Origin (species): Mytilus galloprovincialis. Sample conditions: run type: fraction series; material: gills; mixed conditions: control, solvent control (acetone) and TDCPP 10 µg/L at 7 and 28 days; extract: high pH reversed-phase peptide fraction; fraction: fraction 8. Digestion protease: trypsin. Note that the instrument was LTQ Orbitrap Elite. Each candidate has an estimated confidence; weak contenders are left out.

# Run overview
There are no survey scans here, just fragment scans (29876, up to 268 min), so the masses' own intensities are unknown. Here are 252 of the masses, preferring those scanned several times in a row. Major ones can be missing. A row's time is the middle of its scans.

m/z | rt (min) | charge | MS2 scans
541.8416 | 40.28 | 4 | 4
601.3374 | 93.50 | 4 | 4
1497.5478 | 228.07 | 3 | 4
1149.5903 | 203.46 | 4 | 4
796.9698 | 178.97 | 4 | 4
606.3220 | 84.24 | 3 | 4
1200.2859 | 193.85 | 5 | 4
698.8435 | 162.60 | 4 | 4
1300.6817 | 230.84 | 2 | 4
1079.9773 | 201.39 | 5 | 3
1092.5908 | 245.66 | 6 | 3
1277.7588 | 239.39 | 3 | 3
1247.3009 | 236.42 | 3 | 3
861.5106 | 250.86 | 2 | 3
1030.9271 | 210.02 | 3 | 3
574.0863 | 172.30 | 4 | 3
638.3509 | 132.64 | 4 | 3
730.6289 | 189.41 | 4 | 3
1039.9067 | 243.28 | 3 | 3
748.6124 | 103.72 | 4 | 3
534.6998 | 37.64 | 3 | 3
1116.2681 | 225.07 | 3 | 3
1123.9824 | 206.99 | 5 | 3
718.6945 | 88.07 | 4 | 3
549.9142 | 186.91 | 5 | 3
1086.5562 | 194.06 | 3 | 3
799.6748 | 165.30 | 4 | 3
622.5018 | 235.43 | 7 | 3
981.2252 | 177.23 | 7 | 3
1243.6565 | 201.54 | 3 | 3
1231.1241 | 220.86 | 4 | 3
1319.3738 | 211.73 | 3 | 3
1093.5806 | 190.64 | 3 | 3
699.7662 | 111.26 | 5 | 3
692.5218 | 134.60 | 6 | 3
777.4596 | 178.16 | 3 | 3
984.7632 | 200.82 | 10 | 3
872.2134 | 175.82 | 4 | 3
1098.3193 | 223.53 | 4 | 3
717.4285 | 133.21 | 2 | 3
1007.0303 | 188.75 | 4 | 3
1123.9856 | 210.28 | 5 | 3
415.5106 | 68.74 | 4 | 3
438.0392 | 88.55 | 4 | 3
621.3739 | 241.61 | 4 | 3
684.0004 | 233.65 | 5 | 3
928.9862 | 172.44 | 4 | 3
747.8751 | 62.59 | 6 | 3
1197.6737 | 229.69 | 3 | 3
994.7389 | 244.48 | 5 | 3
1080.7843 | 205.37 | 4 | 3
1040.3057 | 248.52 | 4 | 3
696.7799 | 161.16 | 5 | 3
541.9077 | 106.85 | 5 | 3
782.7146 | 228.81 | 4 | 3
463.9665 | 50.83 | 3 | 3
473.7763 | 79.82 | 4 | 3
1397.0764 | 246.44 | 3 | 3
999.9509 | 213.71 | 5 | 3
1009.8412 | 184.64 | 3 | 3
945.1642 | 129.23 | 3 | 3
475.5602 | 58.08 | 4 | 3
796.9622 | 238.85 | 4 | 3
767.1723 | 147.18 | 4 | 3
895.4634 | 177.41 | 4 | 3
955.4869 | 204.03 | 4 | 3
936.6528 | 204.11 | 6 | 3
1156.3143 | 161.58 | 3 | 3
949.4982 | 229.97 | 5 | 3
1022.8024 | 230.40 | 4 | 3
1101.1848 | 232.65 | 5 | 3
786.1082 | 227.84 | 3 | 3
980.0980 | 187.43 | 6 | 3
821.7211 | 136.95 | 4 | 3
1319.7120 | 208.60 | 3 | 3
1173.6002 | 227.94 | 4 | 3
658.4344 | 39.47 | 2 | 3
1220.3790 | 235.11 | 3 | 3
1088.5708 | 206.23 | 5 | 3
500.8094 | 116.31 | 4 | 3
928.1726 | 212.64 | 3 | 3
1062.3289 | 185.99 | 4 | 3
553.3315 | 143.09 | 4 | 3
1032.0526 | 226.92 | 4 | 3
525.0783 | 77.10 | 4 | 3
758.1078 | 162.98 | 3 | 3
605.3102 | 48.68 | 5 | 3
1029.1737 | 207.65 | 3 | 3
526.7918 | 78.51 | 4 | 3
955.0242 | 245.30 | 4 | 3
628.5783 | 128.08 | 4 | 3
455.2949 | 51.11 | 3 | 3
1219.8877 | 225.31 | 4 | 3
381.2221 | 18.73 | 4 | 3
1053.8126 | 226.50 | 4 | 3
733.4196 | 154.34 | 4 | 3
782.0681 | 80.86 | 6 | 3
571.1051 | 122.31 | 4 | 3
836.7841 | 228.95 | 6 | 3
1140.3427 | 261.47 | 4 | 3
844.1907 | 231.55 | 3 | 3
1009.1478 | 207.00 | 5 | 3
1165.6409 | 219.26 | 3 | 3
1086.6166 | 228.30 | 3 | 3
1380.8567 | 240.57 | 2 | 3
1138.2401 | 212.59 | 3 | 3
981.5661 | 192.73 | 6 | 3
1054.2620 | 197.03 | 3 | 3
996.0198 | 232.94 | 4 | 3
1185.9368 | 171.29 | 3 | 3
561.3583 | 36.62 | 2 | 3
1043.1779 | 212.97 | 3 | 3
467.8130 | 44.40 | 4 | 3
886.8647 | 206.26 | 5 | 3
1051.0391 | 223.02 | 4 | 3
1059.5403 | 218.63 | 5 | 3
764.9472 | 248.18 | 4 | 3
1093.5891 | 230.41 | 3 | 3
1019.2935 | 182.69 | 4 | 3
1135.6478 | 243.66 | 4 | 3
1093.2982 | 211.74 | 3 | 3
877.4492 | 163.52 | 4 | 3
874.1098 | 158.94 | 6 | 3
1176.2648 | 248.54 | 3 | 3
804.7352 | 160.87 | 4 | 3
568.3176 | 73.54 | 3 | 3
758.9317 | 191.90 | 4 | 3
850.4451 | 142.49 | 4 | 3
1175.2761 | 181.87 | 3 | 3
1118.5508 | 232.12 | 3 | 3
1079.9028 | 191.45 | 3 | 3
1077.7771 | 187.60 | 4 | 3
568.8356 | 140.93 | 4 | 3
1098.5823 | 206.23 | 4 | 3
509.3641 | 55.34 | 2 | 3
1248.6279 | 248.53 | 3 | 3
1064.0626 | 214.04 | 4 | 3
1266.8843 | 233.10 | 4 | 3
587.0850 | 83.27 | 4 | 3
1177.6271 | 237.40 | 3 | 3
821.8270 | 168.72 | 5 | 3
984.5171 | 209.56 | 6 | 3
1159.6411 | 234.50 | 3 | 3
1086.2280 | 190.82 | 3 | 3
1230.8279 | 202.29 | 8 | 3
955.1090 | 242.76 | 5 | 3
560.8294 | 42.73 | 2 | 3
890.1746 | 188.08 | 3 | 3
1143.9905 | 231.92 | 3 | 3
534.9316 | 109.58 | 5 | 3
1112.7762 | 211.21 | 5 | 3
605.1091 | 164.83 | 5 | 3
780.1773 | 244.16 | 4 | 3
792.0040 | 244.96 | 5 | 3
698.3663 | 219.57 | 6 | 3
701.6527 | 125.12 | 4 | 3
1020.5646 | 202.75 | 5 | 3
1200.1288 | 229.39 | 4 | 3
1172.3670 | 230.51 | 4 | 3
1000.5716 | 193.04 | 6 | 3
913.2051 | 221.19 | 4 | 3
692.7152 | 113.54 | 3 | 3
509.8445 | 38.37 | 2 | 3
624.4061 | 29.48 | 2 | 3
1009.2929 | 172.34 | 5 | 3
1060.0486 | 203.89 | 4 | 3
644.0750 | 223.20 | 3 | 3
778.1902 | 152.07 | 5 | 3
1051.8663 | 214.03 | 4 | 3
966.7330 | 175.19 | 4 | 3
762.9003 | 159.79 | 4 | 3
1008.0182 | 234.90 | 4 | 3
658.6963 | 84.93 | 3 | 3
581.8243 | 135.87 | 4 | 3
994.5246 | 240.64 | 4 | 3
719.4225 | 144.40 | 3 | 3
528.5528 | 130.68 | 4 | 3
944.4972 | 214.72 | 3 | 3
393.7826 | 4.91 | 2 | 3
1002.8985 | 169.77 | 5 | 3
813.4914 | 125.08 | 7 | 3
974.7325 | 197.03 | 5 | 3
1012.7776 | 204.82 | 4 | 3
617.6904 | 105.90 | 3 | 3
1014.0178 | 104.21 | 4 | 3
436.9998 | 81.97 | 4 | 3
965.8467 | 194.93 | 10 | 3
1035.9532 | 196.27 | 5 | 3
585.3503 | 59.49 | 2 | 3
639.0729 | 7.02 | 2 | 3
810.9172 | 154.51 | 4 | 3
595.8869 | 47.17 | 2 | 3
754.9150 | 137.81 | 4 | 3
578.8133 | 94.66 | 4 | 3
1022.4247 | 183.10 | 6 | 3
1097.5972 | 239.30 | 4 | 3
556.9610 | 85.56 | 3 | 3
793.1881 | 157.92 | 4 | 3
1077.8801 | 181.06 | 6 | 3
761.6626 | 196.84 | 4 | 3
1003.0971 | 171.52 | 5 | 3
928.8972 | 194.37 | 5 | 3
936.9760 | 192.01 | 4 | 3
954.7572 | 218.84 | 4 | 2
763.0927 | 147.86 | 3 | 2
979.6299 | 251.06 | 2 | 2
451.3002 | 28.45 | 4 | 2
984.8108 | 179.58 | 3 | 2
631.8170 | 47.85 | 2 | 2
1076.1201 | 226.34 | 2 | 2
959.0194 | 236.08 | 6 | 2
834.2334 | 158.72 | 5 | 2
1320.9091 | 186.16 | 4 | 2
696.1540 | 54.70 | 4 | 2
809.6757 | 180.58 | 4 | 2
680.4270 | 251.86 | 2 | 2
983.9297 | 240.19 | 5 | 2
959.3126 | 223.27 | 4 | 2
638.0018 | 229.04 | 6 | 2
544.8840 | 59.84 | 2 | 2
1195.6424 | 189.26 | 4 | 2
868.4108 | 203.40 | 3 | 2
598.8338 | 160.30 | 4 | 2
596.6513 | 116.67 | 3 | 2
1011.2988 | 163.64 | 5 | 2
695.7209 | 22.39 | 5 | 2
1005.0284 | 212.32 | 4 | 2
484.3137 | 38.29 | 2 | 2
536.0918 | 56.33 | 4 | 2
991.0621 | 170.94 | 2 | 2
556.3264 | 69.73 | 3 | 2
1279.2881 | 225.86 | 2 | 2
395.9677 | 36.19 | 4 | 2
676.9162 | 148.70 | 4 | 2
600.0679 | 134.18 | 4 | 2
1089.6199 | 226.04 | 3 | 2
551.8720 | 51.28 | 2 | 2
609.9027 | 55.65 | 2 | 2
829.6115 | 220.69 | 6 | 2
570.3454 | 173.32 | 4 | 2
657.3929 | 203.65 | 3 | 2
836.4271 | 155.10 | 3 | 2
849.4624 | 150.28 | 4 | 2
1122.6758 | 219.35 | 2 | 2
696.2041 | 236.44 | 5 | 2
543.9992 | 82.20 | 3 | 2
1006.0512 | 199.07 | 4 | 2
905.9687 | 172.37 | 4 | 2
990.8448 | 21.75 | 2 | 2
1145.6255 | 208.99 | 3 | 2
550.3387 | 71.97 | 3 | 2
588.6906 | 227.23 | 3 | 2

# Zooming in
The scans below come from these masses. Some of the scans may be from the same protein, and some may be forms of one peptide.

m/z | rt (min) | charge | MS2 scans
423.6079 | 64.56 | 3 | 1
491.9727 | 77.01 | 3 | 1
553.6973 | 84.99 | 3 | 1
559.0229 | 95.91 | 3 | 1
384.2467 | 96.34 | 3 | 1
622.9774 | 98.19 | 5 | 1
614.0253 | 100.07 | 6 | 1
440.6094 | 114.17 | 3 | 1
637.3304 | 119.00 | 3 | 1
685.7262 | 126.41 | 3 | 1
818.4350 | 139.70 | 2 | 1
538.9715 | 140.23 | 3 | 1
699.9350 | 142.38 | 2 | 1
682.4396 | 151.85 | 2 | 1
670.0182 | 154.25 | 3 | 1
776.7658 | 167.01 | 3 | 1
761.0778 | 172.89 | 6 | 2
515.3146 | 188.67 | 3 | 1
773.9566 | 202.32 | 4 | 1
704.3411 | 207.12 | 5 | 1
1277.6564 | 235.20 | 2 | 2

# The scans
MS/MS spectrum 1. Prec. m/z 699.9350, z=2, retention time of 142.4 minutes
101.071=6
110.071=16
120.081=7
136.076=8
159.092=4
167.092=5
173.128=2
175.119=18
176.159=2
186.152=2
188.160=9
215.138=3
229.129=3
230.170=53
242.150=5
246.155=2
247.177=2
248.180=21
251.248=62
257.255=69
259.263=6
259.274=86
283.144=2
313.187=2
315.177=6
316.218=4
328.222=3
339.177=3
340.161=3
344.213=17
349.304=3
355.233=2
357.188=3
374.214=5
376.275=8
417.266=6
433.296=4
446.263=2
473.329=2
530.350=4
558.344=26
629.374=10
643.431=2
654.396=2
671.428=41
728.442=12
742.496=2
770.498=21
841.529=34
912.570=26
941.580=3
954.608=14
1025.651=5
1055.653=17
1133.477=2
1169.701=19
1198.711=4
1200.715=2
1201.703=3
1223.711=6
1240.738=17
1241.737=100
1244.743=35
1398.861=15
Putative peptide: [TMT6plex]-NTLLVAALQAR, probability 0.99
Protein: Dolichyl-diphosphooligosaccharide--protein glycosyltransferase 48 kDa subunit (MGAL_10B064846, A0A8B6EYM9)
Marked peaks:
- 230.170: tag ion
- 671.428: b4
- 841.529: b6
- 912.570: b7
- 558.344: b3
- 770.498: b5
- 175.119: y1
- 344.213: b1
- 1055.653: y10
- 1398.861: p
- 954.608: y9
- 728.442: y7
- 629.374: y6
- 101.071: imm. Q
- 417.266: a2
- 242.150: VAA internal
- 1025.651: b8
- 374.214: y3
- 530.350: a3
- 316.218: a1
- 229.129: y2-NH3
- 328.222: TLL internal
- 357.188: y3-NH3
- 246.155: y2
- 742.496: a5
- 654.396: b4-NH3
- 313.187: ALQ internal
- 355.233: LVAA internal
- 643.431: a4

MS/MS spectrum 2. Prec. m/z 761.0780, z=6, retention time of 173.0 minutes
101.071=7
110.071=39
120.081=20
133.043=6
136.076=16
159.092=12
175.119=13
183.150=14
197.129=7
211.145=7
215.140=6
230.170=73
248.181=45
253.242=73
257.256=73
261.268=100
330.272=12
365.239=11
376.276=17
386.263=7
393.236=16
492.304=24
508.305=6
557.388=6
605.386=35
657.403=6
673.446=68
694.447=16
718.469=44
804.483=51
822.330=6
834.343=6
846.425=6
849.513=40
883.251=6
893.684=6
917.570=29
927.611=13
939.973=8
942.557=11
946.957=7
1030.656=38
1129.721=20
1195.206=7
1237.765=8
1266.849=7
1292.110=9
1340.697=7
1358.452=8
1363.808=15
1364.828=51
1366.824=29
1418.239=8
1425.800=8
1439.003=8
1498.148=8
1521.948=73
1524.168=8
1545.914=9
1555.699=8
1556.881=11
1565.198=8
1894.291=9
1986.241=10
Putative peptide: no confident match

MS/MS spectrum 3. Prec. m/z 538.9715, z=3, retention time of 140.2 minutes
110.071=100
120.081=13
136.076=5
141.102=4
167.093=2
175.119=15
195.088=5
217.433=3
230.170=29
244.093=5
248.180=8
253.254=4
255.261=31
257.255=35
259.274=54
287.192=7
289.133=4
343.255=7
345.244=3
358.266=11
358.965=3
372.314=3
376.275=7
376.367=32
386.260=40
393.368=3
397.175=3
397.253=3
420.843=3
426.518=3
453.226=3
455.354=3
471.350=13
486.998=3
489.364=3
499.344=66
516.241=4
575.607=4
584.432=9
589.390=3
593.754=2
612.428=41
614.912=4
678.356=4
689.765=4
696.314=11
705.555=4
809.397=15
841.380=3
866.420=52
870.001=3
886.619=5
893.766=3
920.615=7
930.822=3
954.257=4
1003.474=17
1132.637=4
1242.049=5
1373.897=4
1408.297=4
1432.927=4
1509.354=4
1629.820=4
Putative peptide: [TMT6plex]-GVLIHGLNEFMR, probability 0.99
Protein: Cilia- and flagella-associated protein 46 (MGAL_10B045638, A0A8B6CHP5)
Marked peaks:
- 110.071: imm. H
- 499.344: b3
- 866.420: y7
- 612.428: b4
- 386.260: b2
- 230.170: tag ion
- 1003.474: y8
- 809.397: y6
- 175.119: y1
- 120.081: imm. F
- 471.350: a3
- 358.266: a2
- 696.314: y5
- 584.432: a4
- 287.192: b1
- 244.093: NE internal
- 195.088: HG internal
- 289.133: y2-NH3
- 453.226: y3
- 167.093: HG-CO internal

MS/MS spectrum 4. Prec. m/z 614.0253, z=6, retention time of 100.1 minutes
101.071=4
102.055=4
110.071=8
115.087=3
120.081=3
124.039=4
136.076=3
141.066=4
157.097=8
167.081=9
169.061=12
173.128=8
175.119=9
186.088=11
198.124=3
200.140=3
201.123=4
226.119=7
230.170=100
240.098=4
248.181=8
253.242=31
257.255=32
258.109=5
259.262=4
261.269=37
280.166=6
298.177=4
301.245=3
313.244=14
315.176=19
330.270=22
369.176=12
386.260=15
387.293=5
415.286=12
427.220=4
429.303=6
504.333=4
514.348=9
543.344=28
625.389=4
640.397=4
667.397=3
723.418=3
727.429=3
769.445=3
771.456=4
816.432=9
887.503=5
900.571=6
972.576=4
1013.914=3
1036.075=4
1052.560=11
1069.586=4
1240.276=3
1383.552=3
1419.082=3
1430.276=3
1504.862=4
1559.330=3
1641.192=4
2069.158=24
Putative peptide: NAK[TMT6plex]PSLEQVGK[TMT6plex]PQAAGAFK[TMT6plex]PRPAGPTAFR, probability 0.90
Protein: Uncharacterized protein (MGAL_10B018108, A0A8B6ES13)
Marked peaks:
- 230.170: tag ion
- 543.344: b3
- 2069.158: y18
- 169.061: b2-NH3
- 186.088: b2
- 1052.560: y10-NH3
- 175.119: y1
- 816.432: y8
- 1069.586: y10
- 640.397: b4
- 102.055: imm. E
- 101.071: imm. Q
- 120.081: imm. F
- 727.429: b5
- 1013.914: y25^3

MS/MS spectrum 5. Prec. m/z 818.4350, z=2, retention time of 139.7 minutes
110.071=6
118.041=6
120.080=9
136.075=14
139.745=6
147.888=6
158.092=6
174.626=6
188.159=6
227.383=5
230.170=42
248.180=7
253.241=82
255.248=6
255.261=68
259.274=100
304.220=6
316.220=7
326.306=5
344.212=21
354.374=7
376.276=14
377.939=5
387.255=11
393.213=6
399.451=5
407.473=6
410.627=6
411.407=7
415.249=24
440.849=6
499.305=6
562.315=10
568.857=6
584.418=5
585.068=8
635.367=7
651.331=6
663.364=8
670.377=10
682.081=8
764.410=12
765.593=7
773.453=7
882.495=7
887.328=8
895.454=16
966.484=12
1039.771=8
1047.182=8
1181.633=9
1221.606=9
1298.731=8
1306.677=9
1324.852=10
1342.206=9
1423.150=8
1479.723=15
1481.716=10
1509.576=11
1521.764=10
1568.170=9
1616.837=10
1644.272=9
Putative peptide: [TMT6plex]-NAFTTMAYMK[TMT6plex], probability 0.99
Protein: Uncharacterized protein (MGAL_10B018108, A0A8B6ES13)
Marked peaks:
- 230.170: tag ion
- 415.249: b2
- 344.212: b1
- 895.454: b6
- 376.276: y1
- 136.075: imm. Y
- 764.410: b5
- 966.484: b7
- 387.255: a2
- 562.315: b3
- 670.377: y3
- 120.080: imm. F
- 1221.606: y8
- 663.364: b4
- 635.367: a4
- 316.220: a1

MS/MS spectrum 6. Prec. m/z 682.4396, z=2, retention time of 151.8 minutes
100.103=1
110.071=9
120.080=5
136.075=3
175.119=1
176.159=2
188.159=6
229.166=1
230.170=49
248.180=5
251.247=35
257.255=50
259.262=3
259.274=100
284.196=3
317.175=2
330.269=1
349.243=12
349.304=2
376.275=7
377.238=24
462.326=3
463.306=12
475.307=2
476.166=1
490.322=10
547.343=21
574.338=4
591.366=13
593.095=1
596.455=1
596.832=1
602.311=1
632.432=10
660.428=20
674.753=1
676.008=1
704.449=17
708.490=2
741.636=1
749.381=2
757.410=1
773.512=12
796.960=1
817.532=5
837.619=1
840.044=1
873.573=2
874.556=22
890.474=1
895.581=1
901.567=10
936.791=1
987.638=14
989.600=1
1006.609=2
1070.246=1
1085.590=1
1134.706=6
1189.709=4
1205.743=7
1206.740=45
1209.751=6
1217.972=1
Putative peptide: [TMT6plex]-FIGILQSK[TMT6plex], probability 0.98
Protein: Uncharacterized protein (MGAL_10B026612, A0A8B6GEI5)
Marked peaks:
- 230.170: tag ion
- 377.238: b1
- 874.556: y6
- 547.343: b3
- 660.428: b4
- 704.449: y4
- 987.638: y7
- 591.366: y3
- 349.243: a1
- 773.512: b5
- 463.306: y2
- 632.432: a4
- 490.322: b2
- 901.567: b6
- 376.275: y1
- 120.080: imm. F
- 817.532: y5
- 574.338: y3-NH3
- 462.326: a2
- 284.196: IGI internal
- 873.573: a6

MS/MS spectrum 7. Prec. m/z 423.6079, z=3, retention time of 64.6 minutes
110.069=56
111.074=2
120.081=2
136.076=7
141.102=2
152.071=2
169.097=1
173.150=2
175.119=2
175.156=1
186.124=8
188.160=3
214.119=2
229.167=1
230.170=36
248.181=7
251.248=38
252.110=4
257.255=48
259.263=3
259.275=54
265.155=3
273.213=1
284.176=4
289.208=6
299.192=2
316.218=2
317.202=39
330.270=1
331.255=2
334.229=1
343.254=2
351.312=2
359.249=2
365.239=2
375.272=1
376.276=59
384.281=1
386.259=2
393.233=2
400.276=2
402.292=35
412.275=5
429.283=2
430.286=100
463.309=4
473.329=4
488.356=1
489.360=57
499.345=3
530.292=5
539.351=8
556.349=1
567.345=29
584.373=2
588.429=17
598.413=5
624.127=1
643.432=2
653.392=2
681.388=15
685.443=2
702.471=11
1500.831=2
Putative peptide: [TMT6plex]-SIHNVIK[TMT6plex], probability 0.90
Protein: Uncharacterized protein (MGAL_10B026612, A0A8B6GEI5)
Marked peaks:
- 430.286: b2
- 376.276: y1
- 489.360: y2
- 317.202: b1
- 230.170: tag ion
- 402.292: a2
- 567.345: b3
- 588.429: y3
- 681.388: b4
- 702.471: y4
- 539.351: a3
- 186.124: NV-CO internal
- 289.208: a1
- 412.275: b2-H2O
- 284.176: b3^2
- 252.110: HN internal
- 653.392: a4
- 685.443: y4-NH3
- 214.119: NV internal
- 359.249: y1-NH3

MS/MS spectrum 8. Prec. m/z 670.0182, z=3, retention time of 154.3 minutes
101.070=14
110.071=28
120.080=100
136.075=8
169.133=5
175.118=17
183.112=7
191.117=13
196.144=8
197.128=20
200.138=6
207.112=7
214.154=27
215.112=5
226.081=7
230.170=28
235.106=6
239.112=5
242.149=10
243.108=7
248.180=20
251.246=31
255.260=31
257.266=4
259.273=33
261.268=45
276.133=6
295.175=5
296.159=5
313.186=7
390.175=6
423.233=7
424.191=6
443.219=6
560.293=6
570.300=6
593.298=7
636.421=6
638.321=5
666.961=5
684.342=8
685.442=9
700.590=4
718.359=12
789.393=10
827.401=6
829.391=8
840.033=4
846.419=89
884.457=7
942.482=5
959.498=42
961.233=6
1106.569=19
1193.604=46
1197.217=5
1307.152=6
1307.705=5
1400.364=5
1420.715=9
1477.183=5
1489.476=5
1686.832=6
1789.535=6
Putative peptide: QLAFQNLSFLGAGTHTFR, probability 0.99
Protein: Uncharacterized protein (MGAL_10B026612, A0A8B6GEI5)
Marked peaks:
- 120.080: imm. F
- 846.419: y8
- 1193.604: y11
- 959.498: y9
- 110.071: imm. H
- 214.154: a2
- 1106.569: y10
- 175.118: y1
- 101.070: a1
- 718.359: y6
- 242.149: b2
- 789.393: y7
- 1420.715: y13
- 829.391: y8-NH3
- 684.342: b6-H2O
- 243.108: QN internal
- 423.233: y3
- 207.112: SF-CO internal
- 884.457: b8-H2O
- 313.186: b3
- 570.300: b5-H2O
- 276.133: FQ internal
- 235.106: SF internal
- 560.293: y4
- 1686.832: b16
- 390.175: FQN internal
- 239.112: TH internal
- 296.159: b3-NH3
- 215.112: QN-CO internal
- 942.482: y9-NH3
- 295.175: b3-H2O

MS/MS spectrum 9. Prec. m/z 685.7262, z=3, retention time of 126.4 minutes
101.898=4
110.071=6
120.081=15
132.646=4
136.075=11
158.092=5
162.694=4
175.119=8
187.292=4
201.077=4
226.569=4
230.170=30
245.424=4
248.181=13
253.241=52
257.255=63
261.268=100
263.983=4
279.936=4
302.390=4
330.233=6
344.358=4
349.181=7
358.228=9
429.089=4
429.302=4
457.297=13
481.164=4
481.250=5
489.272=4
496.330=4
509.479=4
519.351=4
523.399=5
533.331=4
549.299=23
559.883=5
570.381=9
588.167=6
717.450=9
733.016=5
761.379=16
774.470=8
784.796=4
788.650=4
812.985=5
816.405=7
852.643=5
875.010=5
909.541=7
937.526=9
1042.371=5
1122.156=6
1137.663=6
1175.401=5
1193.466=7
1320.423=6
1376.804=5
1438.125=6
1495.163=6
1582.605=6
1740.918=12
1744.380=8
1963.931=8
Putative peptide: [TMT6plex]-GAVLFGYK[TMT6plex]PDSISSR, probability 0.99
Protein: Uncharacterized protein (MGAL_10B074563, A0A8B6CCX4)
Marked peaks:
- 230.170: tag ion
- 549.299: y5
- 761.379: y7
- 120.081: imm. F
- 457.297: b3
- 136.075: imm. Y
- 937.526: b7
- 358.228: b2
- 570.381: b4
- 717.450: b5
- 175.119: y1
- 774.470: b6
- 909.541: a7
- 349.181: y3
- 330.233: a2
- 158.092: y1-NH3
- 429.302: a3

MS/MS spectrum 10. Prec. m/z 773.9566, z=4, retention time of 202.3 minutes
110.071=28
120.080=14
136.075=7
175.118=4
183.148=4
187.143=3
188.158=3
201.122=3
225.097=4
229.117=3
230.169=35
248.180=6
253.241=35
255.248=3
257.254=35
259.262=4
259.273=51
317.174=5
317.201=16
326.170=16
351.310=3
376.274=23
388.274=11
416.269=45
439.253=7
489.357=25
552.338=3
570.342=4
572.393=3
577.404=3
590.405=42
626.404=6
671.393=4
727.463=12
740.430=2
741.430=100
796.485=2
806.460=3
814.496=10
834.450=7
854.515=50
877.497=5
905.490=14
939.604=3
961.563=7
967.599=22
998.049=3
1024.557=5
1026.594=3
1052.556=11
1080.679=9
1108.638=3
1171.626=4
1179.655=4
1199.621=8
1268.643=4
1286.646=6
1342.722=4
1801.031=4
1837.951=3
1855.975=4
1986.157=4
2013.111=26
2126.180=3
Putative peptide: [TMT6plex]-SVPIDLLLPDK[TMT6plex]TYAFFSHTIK[TMT6plex], probability 0.99
Protein: Alpha-aminoadipic semialdehyde synthase (MGAL_10B066586, A0A8B6BGG4)
Marked peaks:
- 741.430: b5
- 854.515: b6
- 416.269: b2
- 590.405: y3
- 230.169: tag ion
- 110.071: imm. H
- 2013.111: y13
- 489.357: y2
- 376.274: y1
- 967.599: b7
- 326.170: PID internal
- 317.201: b1
- 120.080: imm. F
- 905.490: PDK[TMT6plex]TYA internal
- 727.463: y4
- 388.274: a2
- 814.496: y5
- 1080.679: b8
- 136.075: imm. Y
- 439.253: PIDL internal
- 961.563: y6
- 834.450: PDK[TMT6plex]TY internal
- 626.404: b4
- 1801.031: y11
- 671.393: PDK[TMT6plex]T internal
- 570.342: PDK[TMT6plex] internal
- 225.097: SH internal
- 1342.722: y9
- 939.604: a7
- 2126.180: y14
- 572.393: y3-H2O
- 229.117: ID internal
- 552.338: PIDLL internal
- 201.122: ID-CO internal
- 1108.638: y7
- 998.049: y13-H2O^2
- 796.485: y5-H2O

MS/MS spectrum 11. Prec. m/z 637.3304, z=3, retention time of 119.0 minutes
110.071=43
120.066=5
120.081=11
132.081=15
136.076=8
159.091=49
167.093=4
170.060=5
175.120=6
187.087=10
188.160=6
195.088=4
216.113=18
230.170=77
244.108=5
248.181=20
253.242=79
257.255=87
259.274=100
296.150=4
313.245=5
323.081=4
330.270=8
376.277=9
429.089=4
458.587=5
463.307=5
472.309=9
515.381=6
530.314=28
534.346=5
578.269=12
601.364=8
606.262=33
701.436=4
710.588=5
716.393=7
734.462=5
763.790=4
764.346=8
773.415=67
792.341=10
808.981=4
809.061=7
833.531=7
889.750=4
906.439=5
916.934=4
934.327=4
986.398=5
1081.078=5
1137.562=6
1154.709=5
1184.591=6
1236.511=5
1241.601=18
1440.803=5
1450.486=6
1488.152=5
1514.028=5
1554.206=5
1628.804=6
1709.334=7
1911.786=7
Putative peptide: GWK[TMT6plex]GDPGEQGHWIIT, probability 0.55
Protein: Uncharacterized protein (MGAL_10B026612, A0A8B6GEI5), if the peptide is right
Marked peaks:
- 230.170: tag ion
- 773.415: b5
- 159.091: imm. W
- 110.071: imm. H
- 606.262: PGEQGH internal
- 530.314: K[TMT6plex]GD internal
- 1241.601: b10
- 216.113: a2
- 601.364: b3
- 716.393: WK[TMT6plex]GD internal
- 1137.562: y10
- 1184.591: b9
- 244.108: b2
- 120.066: y1

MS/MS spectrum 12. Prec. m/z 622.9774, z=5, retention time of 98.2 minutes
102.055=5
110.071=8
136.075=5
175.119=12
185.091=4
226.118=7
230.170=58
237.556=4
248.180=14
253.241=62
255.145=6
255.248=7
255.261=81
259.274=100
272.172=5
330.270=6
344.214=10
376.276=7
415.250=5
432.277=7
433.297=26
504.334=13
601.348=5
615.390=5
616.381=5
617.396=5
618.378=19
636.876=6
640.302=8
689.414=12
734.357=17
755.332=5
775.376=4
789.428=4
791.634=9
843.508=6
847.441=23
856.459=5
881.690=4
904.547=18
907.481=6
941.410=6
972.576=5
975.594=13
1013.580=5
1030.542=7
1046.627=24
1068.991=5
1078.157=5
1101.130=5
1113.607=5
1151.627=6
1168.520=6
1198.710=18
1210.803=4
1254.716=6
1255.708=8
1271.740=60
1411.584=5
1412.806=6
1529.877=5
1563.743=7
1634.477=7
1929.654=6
Putative peptide: [TMT6plex]-NAK[TMT6plex]PSLEQVGK[TMT6plex]PQAAGAFK[TMT6plex]PR, probability 0.99
Protein: Uncharacterized protein (MGAL_10B018108, A0A8B6ES13)
Marked peaks:
- 1271.740: y10
- 230.170: tag ion
- 1046.627: y8
- 1198.710: b7
- 904.547: y6
- 975.594: y7
- 175.119: y1
- 344.214: b1
- 1254.716: y10-NH3
- 843.508: y12^2
- 255.145: y2-NH3
- 415.250: b2
- 272.172: y2
- 102.055: imm. E

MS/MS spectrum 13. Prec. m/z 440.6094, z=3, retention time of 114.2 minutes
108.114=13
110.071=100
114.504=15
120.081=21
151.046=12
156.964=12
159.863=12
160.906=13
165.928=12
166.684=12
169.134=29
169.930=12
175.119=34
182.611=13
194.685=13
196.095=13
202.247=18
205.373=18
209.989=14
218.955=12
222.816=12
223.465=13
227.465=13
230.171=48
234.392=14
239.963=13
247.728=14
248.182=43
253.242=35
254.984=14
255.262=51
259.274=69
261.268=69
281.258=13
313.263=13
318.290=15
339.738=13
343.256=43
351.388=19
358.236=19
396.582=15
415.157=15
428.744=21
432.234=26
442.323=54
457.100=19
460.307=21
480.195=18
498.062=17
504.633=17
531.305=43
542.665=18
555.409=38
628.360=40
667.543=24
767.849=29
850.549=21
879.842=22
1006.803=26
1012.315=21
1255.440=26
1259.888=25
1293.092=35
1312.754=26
Putative peptide: [TMT6plex]-IVIHPVWAR, probability 0.95
Protein: Uncharacterized protein (MGAL_10B066197, A0A8B6ELK7)
Marked peaks:
- 110.071: imm. H
- 442.323: b2
- 230.171: tag ion
- 343.256: b1
- 531.305: y4
- 628.360: y5
- 555.409: b3
- 175.119: y1
- 432.234: y3

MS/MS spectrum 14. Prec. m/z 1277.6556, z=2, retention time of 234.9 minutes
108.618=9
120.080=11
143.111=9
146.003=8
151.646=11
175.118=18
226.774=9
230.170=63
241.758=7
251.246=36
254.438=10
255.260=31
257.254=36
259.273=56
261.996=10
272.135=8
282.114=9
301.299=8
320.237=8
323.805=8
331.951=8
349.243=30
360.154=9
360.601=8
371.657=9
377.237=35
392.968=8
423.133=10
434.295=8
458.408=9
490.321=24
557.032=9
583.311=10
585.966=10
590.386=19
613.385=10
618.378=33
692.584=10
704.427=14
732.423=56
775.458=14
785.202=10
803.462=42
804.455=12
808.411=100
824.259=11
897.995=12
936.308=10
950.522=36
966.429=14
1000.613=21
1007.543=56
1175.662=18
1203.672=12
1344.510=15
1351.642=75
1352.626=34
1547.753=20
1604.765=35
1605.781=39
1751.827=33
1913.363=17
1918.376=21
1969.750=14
Putative peptide: [TMT6plex]-FLQNAFGPVPSPFDC[Carbamidomethyl]FLVNR, probability 0.99
Protein: cystathionine gamma-lyase (AM593_02859, A0A3L5TR45)
Marked peaks:
- 808.411: y6
- 1351.642: y11
- 230.170: tag ion
- 732.423: b4
- 1007.543: b7
- 803.462: b5
- 1605.781: y14 13C
- 950.522: b6
- 377.237: b1
- 1604.765: y14
- 618.378: b3
- 1751.827: y15
- 349.243: a1
- 490.321: b2
- 1547.753: y13
- 590.386: a3
- 175.118: y1
- 704.427: a4
- 775.458: a5
- 1203.672: b9
- 120.080: imm. F
- 423.133: FDC[Carbamidomethyl] internal
- 360.154: PFD internal
- 272.135: y2-NH3

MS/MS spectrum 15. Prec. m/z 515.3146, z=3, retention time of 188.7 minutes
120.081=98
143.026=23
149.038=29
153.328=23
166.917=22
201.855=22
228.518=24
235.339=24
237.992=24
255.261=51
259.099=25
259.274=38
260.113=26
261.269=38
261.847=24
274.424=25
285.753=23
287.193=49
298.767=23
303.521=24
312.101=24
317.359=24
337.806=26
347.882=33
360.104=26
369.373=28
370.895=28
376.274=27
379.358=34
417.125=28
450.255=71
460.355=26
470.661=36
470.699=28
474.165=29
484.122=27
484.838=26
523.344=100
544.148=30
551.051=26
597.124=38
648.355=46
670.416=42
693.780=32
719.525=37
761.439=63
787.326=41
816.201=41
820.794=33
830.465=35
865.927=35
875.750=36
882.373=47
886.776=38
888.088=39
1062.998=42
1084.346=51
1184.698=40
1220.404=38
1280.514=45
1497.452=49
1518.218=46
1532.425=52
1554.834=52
Putative peptide: [TMT6plex]-GYPTLLFFK[TMT6plex], probability 0.99
Protein: Thioredoxin domain-containing protein 5 (MGAL_10B041593, A0A8B6BT38)
Marked peaks:
- 523.344: y2
- 120.081: imm. F
- 450.255: b2
- 761.439: b5
- 287.193: b1
- 648.355: b4
- 670.416: y3
- 376.274: y1

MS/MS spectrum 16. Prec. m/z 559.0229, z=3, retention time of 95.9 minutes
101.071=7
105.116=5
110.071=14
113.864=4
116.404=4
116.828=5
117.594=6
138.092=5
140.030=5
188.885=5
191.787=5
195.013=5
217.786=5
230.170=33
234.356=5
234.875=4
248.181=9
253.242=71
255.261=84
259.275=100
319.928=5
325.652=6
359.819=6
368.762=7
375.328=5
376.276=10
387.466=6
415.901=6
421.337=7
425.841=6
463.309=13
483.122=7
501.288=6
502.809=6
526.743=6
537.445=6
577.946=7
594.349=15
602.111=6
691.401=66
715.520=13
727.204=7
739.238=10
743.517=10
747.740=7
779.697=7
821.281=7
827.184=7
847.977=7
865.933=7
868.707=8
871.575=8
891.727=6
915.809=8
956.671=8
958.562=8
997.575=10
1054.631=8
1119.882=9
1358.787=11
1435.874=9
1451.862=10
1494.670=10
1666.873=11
Putative peptide: [TMT6plex]-K[TMT6plex]GVQLPMSK[TMT6plex], probability 0.99
Protein: Alpha-aminoadipic semialdehyde synthase (MGAL_10B066586, A0A8B6BGG4)
Marked peaks:
- 691.401: y4
- 230.170: tag ion
- 594.349: y3
- 463.309: y2
- 715.520: a3
- 743.517: b3
- 376.276: y1
- 871.575: b4
- 101.071: imm. Q

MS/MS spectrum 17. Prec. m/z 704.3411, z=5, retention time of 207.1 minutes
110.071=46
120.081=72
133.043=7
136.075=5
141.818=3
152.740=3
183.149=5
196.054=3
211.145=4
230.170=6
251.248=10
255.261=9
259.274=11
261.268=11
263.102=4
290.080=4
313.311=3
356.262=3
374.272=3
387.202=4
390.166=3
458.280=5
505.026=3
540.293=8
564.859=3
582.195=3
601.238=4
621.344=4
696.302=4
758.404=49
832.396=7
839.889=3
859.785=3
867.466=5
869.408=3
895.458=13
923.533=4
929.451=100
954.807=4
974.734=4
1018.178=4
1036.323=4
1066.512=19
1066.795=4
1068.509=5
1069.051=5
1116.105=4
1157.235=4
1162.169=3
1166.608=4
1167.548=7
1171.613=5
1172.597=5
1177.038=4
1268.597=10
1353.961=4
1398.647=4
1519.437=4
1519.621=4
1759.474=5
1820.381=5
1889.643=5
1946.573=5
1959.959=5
Putative peptide: [TMT6plex]-LDYHHYLPLFFDGLC[Carbamidomethyl]ETTHPYEFFAR, probability 0.90
Protein: Uncharacterized protein (MGAL_10B018108, A0A8B6ES13)
Marked peaks:
- 929.451: y7
- 120.081: imm. F
- 758.404: b4
- 110.071: imm. H
- 1066.512: y8
- 895.458: b5
- 1268.597: y10
- 540.293: y4
- 133.043: imm. C(cam)
- 1167.548: y9
- 832.396: y6
- 230.170: tag ion
- 867.466: a5
- 183.149: LP-CO internal
- 136.075: imm. Y
- 458.280: b2
- 1171.613: b7
- 621.344: b3
- 290.080: C[Carbamidomethyl]E internal
- 263.102: FD internal
- 211.145: LP internal
- 390.166: PYE internal

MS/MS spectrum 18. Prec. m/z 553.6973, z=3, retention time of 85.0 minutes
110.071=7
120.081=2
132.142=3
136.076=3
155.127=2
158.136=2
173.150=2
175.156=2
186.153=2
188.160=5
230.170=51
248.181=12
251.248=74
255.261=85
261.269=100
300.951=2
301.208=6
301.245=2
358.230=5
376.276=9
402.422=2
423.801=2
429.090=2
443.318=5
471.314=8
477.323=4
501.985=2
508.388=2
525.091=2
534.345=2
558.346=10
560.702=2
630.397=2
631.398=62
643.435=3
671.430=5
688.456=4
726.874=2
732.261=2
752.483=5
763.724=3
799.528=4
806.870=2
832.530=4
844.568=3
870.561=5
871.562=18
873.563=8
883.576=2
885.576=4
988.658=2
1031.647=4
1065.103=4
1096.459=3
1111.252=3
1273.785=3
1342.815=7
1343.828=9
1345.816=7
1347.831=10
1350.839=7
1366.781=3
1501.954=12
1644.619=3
Putative peptide: [TMT6plex]-AGISIK[TMT6plex]PGTK[TMT6plex], probability 0.99
Protein: Ribulose-phosphate 3-epimerase (MGAL_10B041744, A0A8B6CDV8)
Marked peaks:
- 631.398: y4
- 230.170: tag ion
- 558.346: b4
- 376.276: y1
- 471.314: b3
- 301.208: b1
- 671.430: b5
- 443.318: a3
- 358.230: b2
- 477.323: y2
- 643.435: a5
- 988.658: y5
- 534.345: y3

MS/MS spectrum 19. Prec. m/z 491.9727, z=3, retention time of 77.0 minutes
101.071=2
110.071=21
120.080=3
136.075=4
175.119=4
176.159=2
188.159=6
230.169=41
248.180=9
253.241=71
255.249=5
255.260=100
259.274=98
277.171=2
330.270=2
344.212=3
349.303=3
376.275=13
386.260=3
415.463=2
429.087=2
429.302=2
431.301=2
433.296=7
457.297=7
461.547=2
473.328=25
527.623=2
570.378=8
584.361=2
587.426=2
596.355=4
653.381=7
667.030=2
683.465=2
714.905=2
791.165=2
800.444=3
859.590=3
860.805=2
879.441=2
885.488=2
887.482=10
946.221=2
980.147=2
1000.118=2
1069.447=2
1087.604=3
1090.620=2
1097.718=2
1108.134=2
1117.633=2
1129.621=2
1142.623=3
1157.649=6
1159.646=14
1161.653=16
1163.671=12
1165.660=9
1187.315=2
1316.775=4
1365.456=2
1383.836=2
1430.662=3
Putative peptide: [TMT6plex]-K[TMT6plex]SFGYGK[TMT6plex], probability 0.90
Protein: Uncharacterized protein (MGAL_10B018108, A0A8B6ES13)
Marked peaks:
- 230.169: tag ion
- 376.275: y1
- 887.482: y6
- 653.381: y4
- 433.296: y2
- 136.075: imm. Y
- 596.355: y3
- 120.080: imm. F
- 800.444: y5
- 587.426: b1

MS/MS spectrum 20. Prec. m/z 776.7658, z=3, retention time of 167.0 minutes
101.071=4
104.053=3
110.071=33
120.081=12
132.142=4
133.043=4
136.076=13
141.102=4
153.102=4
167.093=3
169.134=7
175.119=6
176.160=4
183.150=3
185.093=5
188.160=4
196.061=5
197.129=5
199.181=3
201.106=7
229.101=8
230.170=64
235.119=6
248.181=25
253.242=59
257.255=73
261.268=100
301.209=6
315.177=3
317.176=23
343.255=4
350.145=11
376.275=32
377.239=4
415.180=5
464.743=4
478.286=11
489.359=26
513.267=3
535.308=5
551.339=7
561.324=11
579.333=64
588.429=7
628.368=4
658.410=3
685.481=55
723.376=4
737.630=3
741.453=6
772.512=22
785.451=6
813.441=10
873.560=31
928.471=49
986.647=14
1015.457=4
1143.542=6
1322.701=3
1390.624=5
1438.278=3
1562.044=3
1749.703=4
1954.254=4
Putative peptide: [TMT6plex]-FTTPHDPMWLTSPVLK[TMT6plex], probability 0.99
Protein: Glucose-methanol-choline oxidoreductase N-terminal domain-containing protein (MGAL_10B090091, A0A8B6D4D5)
Marked peaks:
- 579.333: b3
- 230.170: tag ion
- 685.481: y4
- 928.471: b6
- 110.071: imm. H
- 376.275: y1
- 873.560: y6
- 489.359: y2
- 772.512: y5
- 986.647: y7
- 120.081: imm. F
- 561.324: b3-H2O
- 350.145: PHD internal
- 478.286: b2
- 813.441: b5
- 229.101: PM internal
- 551.339: a3
- 169.134: PV-CO internal
- 201.106: PM-CO internal
- 588.429: y3
- 785.451: a5
- 235.119: PH internal
- 415.180: PMW internal
- 185.093: SP internal
- 197.129: PV internal
- 377.239: b1
- 464.743: b6^2
- 104.053: imm. M
- 513.267: b7^2

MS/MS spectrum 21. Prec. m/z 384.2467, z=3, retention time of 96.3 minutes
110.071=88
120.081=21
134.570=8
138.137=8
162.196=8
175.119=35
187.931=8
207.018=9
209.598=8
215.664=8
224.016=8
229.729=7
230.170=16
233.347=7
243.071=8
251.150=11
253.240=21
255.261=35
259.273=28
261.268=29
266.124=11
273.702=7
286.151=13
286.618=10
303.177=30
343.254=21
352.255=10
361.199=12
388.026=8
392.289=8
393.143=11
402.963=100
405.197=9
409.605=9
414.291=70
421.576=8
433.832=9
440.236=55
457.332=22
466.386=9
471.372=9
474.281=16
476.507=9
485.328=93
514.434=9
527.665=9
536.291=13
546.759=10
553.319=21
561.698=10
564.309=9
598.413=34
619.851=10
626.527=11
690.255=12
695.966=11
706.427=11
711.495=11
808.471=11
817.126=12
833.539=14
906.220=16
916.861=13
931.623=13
Putative peptide: [TMT6plex]-LAALLHQR, probability 0.99
Protein: Cilia- and flagella-associated protein 46 (MGAL_10B045638, A0A8B6CHP5)
Marked peaks:
- 485.328: b3
- 110.071: imm. H
- 414.291: b2
- 440.236: y3
- 175.119: y1
- 598.413: b4
- 303.177: y2
- 457.332: a3
- 553.319: y4
- 343.254: b1
- 230.170: tag ion
- 286.151: y2-NH3
- 536.291: y4-NH3
- 711.495: b5
- 251.150: LH internal
- 808.471: y7
- 266.124: HQ internal

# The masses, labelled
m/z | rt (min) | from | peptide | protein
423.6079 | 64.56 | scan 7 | [TMT6plex]-SIHNVIK[TMT6plex] | Uncharacterized protein (A0A8B6GEI5)
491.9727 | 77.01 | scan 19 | [TMT6plex]-K[TMT6plex]SFGYGK[TMT6plex] | Uncharacterized protein (A0A8B6ES13)
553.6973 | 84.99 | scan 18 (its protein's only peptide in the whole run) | [TMT6plex]-AGISIK[TMT6plex]PGTK[TMT6plex] | Ribulose-phosphate 3-epimerase (A0A8B6CDV8) (rests on one peptide)
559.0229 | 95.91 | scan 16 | [TMT6plex]-K[TMT6plex]GVQLPMSK[TMT6plex] | Alpha-aminoadipic semialdehyde synthase (A0A8B6BGG4)
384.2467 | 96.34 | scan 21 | [TMT6plex]-LAALLHQR | Cilia- and flagella-associated protein 46 (A0A8B6CHP5)
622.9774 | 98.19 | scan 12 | [TMT6plex]-NAK[TMT6plex]PSLEQVGK[TMT6plex]PQAAGAFK[TMT6plex]PR | Uncharacterized protein (A0A8B6ES13)
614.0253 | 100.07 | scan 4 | NAK[TMT6plex]PSLEQVGK[TMT6plex]PQAAGAFK[TMT6plex]PRPAGPTAFR | Uncharacterized protein (A0A8B6ES13)
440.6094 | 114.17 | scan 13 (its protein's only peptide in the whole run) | [TMT6plex]-IVIHPVWAR | Uncharacterized protein (A0A8B6ELK7) (rests on one peptide)
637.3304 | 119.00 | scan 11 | GWK[TMT6plex]GDPGEQGHWIIT (uncertain) | Uncharacterized protein (A0A8B6GEI5), if the peptide is right
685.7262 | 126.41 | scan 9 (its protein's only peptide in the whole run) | [TMT6plex]-GAVLFGYK[TMT6plex]PDSISSR | Uncharacterized protein (A0A8B6CCX4) (rests on one peptide)
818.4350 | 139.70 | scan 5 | [TMT6plex]-NAFTTMAYMK[TMT6plex] | Uncharacterized protein (A0A8B6ES13)
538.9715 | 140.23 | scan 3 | [TMT6plex]-GVLIHGLNEFMR | Cilia- and flagella-associated protein 46 (A0A8B6CHP5)
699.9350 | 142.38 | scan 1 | [TMT6plex]-NTLLVAALQAR | Dolichyl-diphosphooligosaccharide--protein glycosyltransferase 48 kDa subunit (A0A8B6EYM9)
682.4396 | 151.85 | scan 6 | [TMT6plex]-FIGILQSK[TMT6plex] | Uncharacterized protein (A0A8B6GEI5)
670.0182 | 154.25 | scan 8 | QLAFQNLSFLGAGTHTFR | Uncharacterized protein (A0A8B6GEI5)
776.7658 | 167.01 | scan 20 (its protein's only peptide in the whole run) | [TMT6plex]-FTTPHDPMWLTSPVLK[TMT6plex] | Glucose-methanol-choline oxidoreductase N-terminal domain-containing protein (A0A8B6D4D5) (rests on one peptide)
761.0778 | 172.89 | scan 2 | not assigned | -
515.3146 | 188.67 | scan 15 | [TMT6plex]-GYPTLLFFK[TMT6plex] | Thioredoxin domain-containing protein 5 (A0A8B6BT38)
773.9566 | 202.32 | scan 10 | [TMT6plex]-SVPIDLLLPDK[TMT6plex]TYAFFSHTIK[TMT6plex] | Alpha-aminoadipic semialdehyde synthase (A0A8B6BGG4)
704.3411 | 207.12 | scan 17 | [TMT6plex]-LDYHHYLPLFFDGLC[Carbamidomethyl]ETTHPYEFFAR | Uncharacterized protein (A0A8B6ES13)
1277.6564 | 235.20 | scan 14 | [TMT6plex]-FLQNAFGPVPSPFDC[Carbamidomethyl]FLVNR | cystathionine gamma-lyase (A0A3L5TR45)

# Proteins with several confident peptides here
- Scans 3 and 21: 2 peptides of Cilia- and flagella-associated protein 46 (MGAL_10B045638, A0A8B6CHP5). These scans cover residues 1906-1917 and 2295-2302 of its 2877 residues.
- Scans 4, 5, 12, 17 and 19: 5 peptides of Uncharacterized protein (MGAL_10B018108, A0A8B6ES13). These scans cover residues 13-19, 30-68 and 98-123 of its 252 residues.
- Scans 6, 7 and 8: 3 peptides of Uncharacterized protein (MGAL_10B026612, A0A8B6GEI5). These scans cover residues 197-204, 257-263 and 306-323 of its 449 residues. Scan 11 may belong here too.
- Scans 10 and 16: 2 peptides of Alpha-aminoadipic semialdehyde synthase (MGAL_10B066586, A0A8B6BGG4). These scans cover residues 102-122 and 911-919 of its 943 residues.